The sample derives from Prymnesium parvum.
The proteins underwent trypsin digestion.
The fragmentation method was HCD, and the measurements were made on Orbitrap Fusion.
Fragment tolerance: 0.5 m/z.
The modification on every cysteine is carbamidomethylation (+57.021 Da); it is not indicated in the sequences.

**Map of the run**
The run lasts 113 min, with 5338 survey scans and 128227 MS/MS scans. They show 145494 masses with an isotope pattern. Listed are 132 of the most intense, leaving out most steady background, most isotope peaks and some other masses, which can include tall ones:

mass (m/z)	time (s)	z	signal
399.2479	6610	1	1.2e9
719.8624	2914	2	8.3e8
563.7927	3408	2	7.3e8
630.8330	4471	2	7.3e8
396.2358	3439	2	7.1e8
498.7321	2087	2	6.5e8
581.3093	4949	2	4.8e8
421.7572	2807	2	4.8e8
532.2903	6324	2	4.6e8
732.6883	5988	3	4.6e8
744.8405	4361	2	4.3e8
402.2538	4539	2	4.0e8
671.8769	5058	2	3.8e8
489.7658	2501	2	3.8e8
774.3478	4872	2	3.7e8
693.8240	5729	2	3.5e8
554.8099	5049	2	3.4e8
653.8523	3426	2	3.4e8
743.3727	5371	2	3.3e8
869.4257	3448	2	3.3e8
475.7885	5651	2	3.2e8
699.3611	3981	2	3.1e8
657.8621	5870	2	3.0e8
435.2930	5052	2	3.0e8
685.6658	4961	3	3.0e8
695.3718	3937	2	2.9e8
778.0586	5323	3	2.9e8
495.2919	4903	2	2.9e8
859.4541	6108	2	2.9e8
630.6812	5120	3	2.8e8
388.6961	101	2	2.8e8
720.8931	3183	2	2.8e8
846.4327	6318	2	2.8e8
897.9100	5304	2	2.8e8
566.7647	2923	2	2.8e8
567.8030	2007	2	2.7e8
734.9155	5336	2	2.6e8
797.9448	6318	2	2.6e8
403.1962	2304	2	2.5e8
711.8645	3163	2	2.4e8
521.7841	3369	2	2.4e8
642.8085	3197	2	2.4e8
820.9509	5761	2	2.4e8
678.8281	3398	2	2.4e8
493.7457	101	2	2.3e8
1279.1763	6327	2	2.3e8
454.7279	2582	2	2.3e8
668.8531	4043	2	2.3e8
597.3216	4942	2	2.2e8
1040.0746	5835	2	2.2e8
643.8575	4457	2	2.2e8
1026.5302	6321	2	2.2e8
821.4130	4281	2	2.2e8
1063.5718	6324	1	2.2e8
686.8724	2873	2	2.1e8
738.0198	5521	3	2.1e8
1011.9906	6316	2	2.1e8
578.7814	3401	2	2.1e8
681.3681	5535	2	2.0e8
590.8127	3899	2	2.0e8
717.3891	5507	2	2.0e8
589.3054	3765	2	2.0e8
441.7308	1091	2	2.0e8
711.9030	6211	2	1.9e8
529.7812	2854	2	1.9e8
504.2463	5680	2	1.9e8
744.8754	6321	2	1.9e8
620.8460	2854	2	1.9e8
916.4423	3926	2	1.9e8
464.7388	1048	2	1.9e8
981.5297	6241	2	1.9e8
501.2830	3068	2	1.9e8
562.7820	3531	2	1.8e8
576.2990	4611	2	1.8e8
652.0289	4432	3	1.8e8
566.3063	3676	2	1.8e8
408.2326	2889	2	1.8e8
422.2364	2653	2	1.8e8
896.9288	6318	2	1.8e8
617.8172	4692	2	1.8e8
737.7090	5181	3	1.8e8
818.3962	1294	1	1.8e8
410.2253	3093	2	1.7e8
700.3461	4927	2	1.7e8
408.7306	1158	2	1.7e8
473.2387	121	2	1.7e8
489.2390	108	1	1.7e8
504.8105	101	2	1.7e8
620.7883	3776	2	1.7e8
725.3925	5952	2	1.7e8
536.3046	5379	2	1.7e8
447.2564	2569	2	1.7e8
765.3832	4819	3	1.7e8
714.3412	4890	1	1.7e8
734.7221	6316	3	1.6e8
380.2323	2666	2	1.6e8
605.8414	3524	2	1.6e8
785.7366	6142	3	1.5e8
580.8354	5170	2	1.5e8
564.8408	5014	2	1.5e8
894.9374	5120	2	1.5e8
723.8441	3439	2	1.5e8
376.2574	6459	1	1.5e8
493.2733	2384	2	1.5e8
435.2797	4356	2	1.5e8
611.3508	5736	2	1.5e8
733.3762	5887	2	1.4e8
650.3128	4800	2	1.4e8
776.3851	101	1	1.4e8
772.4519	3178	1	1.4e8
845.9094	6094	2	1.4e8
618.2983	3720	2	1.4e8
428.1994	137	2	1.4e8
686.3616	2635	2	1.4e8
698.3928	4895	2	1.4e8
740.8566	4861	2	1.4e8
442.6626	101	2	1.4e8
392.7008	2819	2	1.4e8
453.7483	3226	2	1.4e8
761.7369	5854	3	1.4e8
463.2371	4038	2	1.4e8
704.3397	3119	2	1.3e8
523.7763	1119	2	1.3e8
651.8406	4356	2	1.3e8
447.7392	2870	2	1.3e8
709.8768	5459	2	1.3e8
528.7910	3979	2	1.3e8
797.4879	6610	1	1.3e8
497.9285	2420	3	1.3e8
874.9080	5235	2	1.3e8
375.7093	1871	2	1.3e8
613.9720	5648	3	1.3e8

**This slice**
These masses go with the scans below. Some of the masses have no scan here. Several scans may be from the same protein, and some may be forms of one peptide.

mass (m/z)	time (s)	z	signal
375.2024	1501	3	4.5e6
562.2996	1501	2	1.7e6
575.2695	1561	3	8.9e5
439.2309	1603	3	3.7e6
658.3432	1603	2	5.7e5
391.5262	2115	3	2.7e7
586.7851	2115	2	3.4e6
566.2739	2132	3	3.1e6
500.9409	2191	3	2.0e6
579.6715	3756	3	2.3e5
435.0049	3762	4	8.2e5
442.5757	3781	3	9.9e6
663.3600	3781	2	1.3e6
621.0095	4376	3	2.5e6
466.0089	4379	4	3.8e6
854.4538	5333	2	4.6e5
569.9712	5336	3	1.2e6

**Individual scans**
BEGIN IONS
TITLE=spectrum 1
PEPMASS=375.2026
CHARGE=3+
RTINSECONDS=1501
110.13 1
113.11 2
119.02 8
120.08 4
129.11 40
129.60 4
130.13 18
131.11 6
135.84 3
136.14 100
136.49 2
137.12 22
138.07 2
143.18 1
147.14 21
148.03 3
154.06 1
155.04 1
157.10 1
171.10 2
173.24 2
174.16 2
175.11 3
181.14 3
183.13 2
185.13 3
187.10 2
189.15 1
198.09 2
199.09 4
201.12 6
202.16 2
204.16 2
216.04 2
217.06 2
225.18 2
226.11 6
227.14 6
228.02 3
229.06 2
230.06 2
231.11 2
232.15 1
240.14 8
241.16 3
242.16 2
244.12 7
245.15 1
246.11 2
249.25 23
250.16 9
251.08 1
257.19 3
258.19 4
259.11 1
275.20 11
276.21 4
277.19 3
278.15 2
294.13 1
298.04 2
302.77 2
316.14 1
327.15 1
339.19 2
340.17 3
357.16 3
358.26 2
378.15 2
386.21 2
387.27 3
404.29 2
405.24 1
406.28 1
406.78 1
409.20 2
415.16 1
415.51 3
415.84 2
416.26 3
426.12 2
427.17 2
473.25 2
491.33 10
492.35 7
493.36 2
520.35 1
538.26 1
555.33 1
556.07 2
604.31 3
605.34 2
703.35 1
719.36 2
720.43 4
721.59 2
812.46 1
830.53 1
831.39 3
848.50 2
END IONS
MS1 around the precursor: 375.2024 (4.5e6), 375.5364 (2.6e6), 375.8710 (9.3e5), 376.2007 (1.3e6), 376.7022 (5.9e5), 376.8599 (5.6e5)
Peak identities:
m/z 147.14: y1
m/z 275.20: y2
m/z 491.33: y4
m/z 604.31: y5
m/z 720.43: b6
m/z 129.11: y1-H2O
m/z 249.25: a2
m/z 136.14: imm Y
m/z 721.59: b6 isotope
Peptide: YIQDLSEKK (secure)

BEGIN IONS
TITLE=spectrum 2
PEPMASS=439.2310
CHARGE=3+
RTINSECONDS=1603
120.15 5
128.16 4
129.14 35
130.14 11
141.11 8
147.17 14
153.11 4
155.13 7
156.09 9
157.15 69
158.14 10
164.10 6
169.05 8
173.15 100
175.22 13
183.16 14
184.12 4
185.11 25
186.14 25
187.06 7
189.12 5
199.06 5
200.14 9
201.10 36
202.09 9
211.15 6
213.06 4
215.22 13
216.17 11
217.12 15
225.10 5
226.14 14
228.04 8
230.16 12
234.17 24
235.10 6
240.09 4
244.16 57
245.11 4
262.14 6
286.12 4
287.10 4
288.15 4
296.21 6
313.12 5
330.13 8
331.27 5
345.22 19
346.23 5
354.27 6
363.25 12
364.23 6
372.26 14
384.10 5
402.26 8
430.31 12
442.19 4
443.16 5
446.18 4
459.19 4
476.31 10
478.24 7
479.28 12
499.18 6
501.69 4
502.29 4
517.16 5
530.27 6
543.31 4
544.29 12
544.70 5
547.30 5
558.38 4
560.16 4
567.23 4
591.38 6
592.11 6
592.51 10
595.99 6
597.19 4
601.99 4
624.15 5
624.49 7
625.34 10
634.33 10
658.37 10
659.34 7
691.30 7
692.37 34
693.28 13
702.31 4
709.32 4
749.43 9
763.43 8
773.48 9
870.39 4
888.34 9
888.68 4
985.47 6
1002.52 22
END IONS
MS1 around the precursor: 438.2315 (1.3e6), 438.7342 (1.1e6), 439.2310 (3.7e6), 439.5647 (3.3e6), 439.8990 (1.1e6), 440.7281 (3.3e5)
Peak identities:
m/z 147.17: y1
m/z 244.16: y2
m/z 372.26: y3
m/z 544.29: y5
m/z 773.48: y7
m/z 888.34: y8
m/z 1002.52: y9
m/z 558.38: y10^2+
m/z 201.10: b2
m/z 543.31: b5
m/z 129.14: y1-H2O
m/z 226.14: y2-H2O
m/z 354.27: y3-H2O
m/z 183.16: b2-H2O
m/z 296.21: b3-H2O
m/z 173.15: a2
m/z 658.37: y6 or b6
Peptide: ISLNDDNTAKPK (secure)

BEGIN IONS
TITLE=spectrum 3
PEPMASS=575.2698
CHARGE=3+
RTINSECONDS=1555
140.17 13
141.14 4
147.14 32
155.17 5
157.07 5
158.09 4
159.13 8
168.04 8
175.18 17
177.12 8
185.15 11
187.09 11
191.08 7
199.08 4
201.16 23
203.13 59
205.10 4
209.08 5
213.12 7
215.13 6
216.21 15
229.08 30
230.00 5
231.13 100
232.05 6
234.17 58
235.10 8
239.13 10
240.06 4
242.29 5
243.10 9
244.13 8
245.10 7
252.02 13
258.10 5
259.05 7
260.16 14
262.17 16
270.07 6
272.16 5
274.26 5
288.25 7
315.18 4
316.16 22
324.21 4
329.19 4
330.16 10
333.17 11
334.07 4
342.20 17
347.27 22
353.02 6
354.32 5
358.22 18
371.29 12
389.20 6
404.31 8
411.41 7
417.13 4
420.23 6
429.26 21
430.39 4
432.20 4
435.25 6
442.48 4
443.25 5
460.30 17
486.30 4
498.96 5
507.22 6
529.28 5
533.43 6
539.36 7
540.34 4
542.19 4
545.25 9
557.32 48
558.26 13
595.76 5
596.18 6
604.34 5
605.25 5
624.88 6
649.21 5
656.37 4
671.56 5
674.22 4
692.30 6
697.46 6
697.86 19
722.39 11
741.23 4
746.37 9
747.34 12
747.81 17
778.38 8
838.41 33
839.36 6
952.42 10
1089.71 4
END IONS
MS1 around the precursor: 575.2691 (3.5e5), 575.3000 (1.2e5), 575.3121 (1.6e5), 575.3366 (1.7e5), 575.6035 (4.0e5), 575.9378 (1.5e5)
Peak identities:
m/z 147.14: y1
m/z 262.17: y2
m/z 333.17: y3
m/z 404.31: y4
m/z 604.34: y6
m/z 741.23: y7
m/z 371.29: y7^2+
m/z 838.41: y8
m/z 952.42: y9
m/z 545.25: y10^2+
m/z 697.86: y13^2+
m/z 747.81: y14^2+
m/z 231.13: b2
m/z 330.16: b3
m/z 315.18: y3-H2O
m/z 316.16: y3-NH3
m/z 213.12: b2-H2O
m/z 203.13: a2
m/z 839.36: y8 isotope
Peptide: TEVGFTHNPHAEAADK (secure)

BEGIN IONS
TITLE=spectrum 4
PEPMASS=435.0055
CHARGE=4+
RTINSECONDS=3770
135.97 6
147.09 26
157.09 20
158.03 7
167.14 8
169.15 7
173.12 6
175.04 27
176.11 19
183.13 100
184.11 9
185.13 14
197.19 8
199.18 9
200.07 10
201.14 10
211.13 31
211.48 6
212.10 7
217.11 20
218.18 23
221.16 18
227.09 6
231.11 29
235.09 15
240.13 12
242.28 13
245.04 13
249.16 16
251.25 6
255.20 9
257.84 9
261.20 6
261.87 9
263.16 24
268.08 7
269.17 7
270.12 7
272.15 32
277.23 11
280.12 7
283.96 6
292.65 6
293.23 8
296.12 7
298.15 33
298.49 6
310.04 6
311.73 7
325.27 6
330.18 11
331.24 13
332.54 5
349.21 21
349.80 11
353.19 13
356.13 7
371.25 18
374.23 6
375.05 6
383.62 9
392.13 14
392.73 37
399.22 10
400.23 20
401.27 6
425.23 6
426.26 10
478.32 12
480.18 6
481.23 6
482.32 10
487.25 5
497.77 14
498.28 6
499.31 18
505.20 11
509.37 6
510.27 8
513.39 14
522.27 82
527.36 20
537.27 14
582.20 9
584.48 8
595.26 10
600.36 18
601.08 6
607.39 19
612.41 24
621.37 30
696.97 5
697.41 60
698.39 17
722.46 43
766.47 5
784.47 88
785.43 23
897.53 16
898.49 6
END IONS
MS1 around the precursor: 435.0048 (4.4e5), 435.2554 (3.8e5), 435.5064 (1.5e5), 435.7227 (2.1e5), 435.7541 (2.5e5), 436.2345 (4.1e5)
Peak identities:
m/z 175.04: y1
m/z 272.15: y2
m/z 400.23: y3
m/z 513.39: y4
m/z 600.36: y5
m/z 697.41: y6
m/z 349.21: y6^2+
m/z 784.47: y7
m/z 392.73: y7^2+
m/z 897.53: y8
m/z 497.77: y9^2+
m/z 371.25: b3
m/z 499.31: b4
m/z 612.41: b5
m/z 157.09: y1-H2O
m/z 766.47: y7-H2O
m/z 353.19: b3-H2O
m/z 401.27: y3 isotope
m/z 698.39: y6 isotope
m/z 785.43: y7 isotope
m/z 898.49: y8 isotope
Peptide: IKEQLMPISPSLKPR (secure)

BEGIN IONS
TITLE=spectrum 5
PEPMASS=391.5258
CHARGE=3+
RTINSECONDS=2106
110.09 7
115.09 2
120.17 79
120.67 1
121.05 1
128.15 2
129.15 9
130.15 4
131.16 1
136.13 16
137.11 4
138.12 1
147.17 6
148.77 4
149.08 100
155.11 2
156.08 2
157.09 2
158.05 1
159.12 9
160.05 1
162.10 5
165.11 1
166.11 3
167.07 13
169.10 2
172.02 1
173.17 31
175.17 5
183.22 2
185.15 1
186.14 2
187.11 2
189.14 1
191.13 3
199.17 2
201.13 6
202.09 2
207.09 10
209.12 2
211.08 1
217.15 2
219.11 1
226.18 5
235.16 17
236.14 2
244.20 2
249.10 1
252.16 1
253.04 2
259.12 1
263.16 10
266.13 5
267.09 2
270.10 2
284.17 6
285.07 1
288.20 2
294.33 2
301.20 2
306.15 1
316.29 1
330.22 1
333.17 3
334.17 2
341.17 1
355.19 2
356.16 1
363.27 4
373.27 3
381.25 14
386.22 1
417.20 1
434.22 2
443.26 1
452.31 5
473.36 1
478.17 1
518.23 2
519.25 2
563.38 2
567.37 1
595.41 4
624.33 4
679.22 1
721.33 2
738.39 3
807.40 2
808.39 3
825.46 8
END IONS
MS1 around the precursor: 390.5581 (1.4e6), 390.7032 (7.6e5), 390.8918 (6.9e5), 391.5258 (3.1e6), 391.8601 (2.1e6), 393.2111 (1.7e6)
Peak identities:
m/z 147.17: y1
m/z 381.25: y3
m/z 191.13: y3^2+
m/z 452.31: y4
m/z 624.33: y6
m/z 738.39: y7
m/z 825.46: y8
m/z 235.16: b2
m/z 129.15: y1-H2O
m/z 363.27: y3-H2O
m/z 808.39: y8-NH3
m/z 207.09: a2
m/z 110.09: imm H
m/z 120.17: imm F
Peptide: FSLSNGDAPHK (secure)

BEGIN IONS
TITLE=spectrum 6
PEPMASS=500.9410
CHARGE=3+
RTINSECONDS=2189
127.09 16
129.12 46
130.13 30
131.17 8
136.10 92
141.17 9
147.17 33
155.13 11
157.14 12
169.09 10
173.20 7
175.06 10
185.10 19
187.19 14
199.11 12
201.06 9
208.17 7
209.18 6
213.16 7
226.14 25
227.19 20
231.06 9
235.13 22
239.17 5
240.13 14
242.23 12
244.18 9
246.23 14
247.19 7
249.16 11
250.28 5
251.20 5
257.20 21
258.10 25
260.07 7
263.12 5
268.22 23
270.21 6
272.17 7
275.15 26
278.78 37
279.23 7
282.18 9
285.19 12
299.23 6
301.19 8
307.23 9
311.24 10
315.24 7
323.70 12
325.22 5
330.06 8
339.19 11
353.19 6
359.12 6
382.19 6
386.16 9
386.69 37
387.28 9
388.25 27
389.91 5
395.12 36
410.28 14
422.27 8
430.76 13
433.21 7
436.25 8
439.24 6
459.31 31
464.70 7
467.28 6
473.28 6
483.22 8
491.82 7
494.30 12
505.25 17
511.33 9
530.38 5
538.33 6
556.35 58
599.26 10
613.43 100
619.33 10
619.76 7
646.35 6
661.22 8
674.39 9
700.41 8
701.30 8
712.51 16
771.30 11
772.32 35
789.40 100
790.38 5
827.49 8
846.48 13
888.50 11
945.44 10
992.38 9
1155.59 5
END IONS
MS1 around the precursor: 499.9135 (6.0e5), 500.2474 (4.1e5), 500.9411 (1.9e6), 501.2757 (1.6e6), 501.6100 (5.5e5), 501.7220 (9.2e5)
Peak identities:
m/z 147.17: y1
m/z 275.15: y2
m/z 388.25: y3
m/z 459.31: y4
m/z 556.35: y5
m/z 278.78: y5^2+
m/z 613.43: y6
m/z 307.23: y6^2+
m/z 712.51: y7
m/z 827.49: y8
m/z 285.19: b2
m/z 382.19: b3
m/z 511.33: b4
m/z 674.39: b5
m/z 789.40: b6
m/z 395.12: b6^2+
m/z 888.50: b7
m/z 945.44: b8
m/z 473.28: b8^2+
m/z 129.12: y1-H2O
m/z 538.33: y5-H2O
m/z 268.22: b2-NH3
m/z 494.30: b4-NH3
m/z 386.16: b6-H2O^2+
m/z 646.35: a5
m/z 257.20: a2 or y2-H2O
m/z 136.10: imm Y
m/z 790.38: b6 isotope
Peptide: KRPEYDVGPALQK (secure)

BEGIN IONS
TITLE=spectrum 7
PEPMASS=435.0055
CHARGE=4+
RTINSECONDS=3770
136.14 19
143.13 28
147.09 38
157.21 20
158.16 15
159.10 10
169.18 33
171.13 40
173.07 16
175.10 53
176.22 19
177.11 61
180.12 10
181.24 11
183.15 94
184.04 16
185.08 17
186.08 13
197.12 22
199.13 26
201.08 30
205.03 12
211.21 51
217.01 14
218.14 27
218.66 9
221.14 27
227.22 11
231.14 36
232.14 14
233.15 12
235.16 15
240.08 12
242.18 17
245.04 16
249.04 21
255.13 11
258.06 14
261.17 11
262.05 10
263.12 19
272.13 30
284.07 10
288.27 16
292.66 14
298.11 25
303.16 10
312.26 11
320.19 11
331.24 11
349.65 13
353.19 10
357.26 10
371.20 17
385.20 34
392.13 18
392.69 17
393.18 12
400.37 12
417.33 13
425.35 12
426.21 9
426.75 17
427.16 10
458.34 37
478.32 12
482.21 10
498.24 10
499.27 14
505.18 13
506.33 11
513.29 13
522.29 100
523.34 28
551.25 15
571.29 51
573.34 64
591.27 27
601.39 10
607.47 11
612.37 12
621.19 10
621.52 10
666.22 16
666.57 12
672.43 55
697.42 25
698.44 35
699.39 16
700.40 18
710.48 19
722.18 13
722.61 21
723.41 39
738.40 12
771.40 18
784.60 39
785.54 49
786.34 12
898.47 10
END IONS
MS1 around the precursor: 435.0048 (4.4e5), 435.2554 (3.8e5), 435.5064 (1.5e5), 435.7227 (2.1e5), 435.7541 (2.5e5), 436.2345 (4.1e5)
The same precursor as scan 4 and at about the same time. Shared peaks include scan 4's b5, y1, y2, y3, y4, y6, y7 and y7^2+.
Peak identities:
m/z 175.10: y1
m/z 272.13: y2
m/z 400.37: y3
m/z 513.29: y4
m/z 697.42: y6
m/z 784.60: y7
m/z 392.69: y7^2+
m/z 242.18: b2
m/z 371.20: b3
m/z 499.27: b4
m/z 612.37: b5
Peptide: IKEQLMPISPSLKPR (secure)

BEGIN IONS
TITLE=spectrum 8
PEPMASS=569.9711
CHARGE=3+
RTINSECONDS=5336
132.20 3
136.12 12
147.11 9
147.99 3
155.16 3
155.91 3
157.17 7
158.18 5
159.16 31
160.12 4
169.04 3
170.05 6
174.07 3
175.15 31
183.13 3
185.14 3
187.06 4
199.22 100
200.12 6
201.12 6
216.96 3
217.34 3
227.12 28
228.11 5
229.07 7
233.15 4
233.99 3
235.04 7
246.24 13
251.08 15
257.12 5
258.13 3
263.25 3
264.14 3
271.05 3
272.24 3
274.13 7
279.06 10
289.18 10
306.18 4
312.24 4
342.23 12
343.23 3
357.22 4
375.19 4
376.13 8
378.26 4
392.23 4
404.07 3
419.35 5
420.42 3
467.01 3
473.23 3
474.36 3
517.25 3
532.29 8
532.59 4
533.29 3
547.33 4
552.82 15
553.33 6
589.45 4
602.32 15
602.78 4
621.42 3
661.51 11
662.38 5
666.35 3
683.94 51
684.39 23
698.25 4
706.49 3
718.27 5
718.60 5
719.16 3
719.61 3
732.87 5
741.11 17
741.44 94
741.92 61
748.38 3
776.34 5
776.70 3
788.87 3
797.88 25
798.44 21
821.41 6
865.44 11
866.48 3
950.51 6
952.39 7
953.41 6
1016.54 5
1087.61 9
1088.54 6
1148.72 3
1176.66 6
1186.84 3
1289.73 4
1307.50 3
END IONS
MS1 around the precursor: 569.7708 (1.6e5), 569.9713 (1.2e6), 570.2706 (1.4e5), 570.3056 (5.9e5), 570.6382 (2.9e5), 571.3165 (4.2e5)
Peak identities:
m/z 175.15: y1
m/z 306.18: y2
m/z 419.35: y3
m/z 532.29: y4
m/z 661.51: y5
m/z 552.82: y9^2+
m/z 602.32: y10^2+
m/z 683.94: y11^2+
m/z 741.44: y12^2+
m/z 797.88: y13^2+
m/z 227.12: b2
m/z 342.23: b3
m/z 1176.66: b10
m/z 1289.73: b11
m/z 289.18: y2-NH3
m/z 1087.61: y9-NH3
m/z 199.22: a2
m/z 136.12: imm Y
m/z 662.38: y5 isotope
m/z 1088.54: y9-NH3 isotope
Peptide: LLDYVATRDELLMR (secure)

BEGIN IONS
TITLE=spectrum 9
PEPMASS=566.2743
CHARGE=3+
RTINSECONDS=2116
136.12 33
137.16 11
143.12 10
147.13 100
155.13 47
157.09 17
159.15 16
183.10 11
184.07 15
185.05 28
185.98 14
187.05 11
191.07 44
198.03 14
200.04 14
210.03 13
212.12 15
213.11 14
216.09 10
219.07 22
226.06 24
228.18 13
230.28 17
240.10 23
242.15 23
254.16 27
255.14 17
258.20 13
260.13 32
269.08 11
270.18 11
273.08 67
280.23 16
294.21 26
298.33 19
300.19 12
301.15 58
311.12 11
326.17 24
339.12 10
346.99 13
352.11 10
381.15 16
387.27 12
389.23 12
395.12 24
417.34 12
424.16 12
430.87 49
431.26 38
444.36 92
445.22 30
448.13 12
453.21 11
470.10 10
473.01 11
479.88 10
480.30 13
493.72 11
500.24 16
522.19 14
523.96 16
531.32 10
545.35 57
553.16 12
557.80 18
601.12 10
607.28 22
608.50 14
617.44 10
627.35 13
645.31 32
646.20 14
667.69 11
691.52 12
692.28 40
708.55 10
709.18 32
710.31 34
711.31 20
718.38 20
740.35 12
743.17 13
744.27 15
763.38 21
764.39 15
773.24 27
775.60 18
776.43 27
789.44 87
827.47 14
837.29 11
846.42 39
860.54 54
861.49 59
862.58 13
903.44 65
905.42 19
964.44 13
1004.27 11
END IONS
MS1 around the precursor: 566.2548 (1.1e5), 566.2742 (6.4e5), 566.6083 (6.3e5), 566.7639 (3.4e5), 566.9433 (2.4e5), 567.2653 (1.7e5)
Peak identities:
m/z 147.13: y1
m/z 260.13: y2
m/z 444.36: y4
m/z 607.28: y5
m/z 763.38: y7
m/z 860.54: y8
m/z 430.87: y8^2+
m/z 301.15: b2
m/z 448.13: b3
m/z 298.33: b4^2+
m/z 709.18: b6
m/z 837.29: b7
m/z 627.35: b11^2+
m/z 273.08: a2
m/z 136.12: imm Y
m/z 445.22: y4 isotope
Peptide: HYM[Oxidation]M[Oxidation]GGKPGVYPSLK (secure)

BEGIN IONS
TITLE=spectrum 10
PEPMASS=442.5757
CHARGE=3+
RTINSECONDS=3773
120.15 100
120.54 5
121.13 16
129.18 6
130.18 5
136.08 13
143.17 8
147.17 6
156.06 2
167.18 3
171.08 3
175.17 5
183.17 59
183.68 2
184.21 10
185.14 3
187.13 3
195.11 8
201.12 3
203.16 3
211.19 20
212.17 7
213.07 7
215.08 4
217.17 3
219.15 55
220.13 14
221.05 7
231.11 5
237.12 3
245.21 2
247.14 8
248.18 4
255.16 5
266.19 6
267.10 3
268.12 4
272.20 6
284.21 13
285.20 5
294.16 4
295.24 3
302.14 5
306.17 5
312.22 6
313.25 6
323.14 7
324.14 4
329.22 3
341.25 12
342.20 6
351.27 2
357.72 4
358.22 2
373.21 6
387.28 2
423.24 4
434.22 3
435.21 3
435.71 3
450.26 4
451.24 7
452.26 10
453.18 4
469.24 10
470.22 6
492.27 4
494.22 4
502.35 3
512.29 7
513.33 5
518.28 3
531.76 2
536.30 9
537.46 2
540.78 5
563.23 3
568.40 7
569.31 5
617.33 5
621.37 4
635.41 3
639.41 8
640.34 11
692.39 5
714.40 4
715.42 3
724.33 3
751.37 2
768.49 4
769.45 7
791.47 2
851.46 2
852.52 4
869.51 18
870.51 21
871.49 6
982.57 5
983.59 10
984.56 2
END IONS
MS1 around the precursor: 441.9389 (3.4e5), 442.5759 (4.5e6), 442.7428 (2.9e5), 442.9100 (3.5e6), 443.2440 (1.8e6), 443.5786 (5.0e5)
Peak identities:
m/z 147.17: y1
m/z 284.21: y2
m/z 341.25: y3
m/z 469.24: y4
m/z 568.40: y5
m/z 639.41: y6
m/z 768.49: y7
m/z 869.51: y8
m/z 982.57: y9
m/z 247.14: b2
m/z 452.26: y4-NH3
m/z 219.15: a2
m/z 120.15: imm F
m/z 453.18: y4-NH3 isotope
Peptide: VFPLTEAVQGHK (secure)

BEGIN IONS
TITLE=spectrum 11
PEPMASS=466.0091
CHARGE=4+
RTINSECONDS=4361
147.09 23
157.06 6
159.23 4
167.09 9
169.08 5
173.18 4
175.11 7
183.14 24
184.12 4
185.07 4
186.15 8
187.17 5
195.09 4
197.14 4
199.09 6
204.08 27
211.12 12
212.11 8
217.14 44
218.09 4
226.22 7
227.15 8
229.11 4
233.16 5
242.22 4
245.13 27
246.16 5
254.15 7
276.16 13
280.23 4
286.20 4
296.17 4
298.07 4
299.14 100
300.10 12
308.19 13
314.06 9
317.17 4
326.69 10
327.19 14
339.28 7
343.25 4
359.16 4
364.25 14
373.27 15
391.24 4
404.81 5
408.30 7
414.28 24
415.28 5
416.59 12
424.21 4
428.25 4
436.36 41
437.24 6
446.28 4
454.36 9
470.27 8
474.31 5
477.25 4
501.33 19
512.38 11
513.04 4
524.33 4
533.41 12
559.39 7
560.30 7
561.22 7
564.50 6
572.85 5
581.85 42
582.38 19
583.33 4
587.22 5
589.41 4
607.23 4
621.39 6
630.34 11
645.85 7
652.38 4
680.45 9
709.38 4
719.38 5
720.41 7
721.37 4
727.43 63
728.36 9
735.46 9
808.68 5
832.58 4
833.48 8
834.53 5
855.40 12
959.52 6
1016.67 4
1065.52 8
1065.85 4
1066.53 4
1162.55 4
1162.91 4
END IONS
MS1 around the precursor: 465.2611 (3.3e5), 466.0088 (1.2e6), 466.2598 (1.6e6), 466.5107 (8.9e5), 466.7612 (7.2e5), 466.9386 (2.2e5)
Peak identities:
m/z 147.09: y1
m/z 204.08: y2
m/z 317.17: y3
m/z 414.28: y4
m/z 501.33: y5
m/z 630.34: y6
m/z 727.43: y7
m/z 364.25: y7^2+
m/z 855.40: y8
m/z 428.25: y8^2+
m/z 533.41: y10^2+
m/z 581.85: y11^2+
m/z 645.85: y12^2+
m/z 719.38: y13^2+
m/z 512.38: y14^3+
m/z 327.19: b2
m/z 424.21: b3
m/z 454.36: b11^3+
m/z 186.15: y2-H2O
m/z 709.38: y7-H2O
m/z 299.14: a2
m/z 415.28: y4 isotope
m/z 728.36: y7 isotope
Peptide: YYPFKPPIKPESPLGK (secure)

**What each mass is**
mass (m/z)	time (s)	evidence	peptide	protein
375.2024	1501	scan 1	YIQDLSEKK	ABC transporter domain-containing protein (A0AB34J6F6)
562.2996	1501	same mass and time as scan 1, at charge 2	YIQDLSEKK	ABC transporter domain-containing protein (A0AB34J6F6)
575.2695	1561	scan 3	TEVGFTHNPHAEAADK	cGMP-dependent protein kinase (A0AB34IWC7)
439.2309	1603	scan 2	ISLNDDNTAKPK	Eukaryotic translation initiation factor 3 subunit K (A0AB34J9A0)
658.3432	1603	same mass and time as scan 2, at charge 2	ISLNDDNTAKPK	Eukaryotic translation initiation factor 3 subunit K (A0AB34J9A0)
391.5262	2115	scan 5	FSLSNGDAPHK	60S ribosomal protein L6 (A0AB34IYI1)
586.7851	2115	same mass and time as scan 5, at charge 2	FSLSNGDAPHK	60S ribosomal protein L6 (A0AB34IYI1)
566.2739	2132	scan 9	HYM[Oxidation]M[Oxidation]GGKPGVYPSLK	Uncharacterized protein (A0AB34ISZ6)
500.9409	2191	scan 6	KRPEYDVGPALQK	ABC transporter domain-containing protein (A0AB34J6F6)
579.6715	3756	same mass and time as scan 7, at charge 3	IKEQLMPISPSLKPR	Serine/threonine protein phosphatase 2A regulatory subunit (A0AB34K0Q9)
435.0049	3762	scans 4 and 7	IKEQLMPISPSLKPR	Serine/threonine protein phosphatase 2A regulatory subunit (A0AB34K0Q9)
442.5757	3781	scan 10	VFPLTEAVQGHK	Enoyl reductase (ER) domain-containing protein (A0AB34IGV4)
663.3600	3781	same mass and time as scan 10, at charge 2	VFPLTEAVQGHK	Enoyl reductase (ER) domain-containing protein (A0AB34IGV4)
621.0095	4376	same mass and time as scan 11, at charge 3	YYPFKPPIKPESPLGK	Enoyl reductase (ER) domain-containing protein (A0AB34IGV4)
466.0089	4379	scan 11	YYPFKPPIKPESPLGK	Enoyl reductase (ER) domain-containing protein (A0AB34IGV4)
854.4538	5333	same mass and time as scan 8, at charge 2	LLDYVATRDELLMR	Enoyl reductase (ER) domain-containing protein (A0AB34IGV4)
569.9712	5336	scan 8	LLDYVATRDELLMR	Enoyl reductase (ER) domain-containing protein (A0AB34IGV4)

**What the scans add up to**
- Scans 1 and 6: 2 peptides of ABC transporter domain-containing protein (AB1Y20_005507, A0AB34J6F6). These scans cover residues 560-568 and 823-835 of its 1045 residues.
- Scans 8, 10 and 11: 3 peptides of Enoyl reductase (ER) domain-containing protein (AB1Y20_014474, A0AB34IGV4). These scans cover residues 246-261, 575-588 and 608-619 of its 634 residues.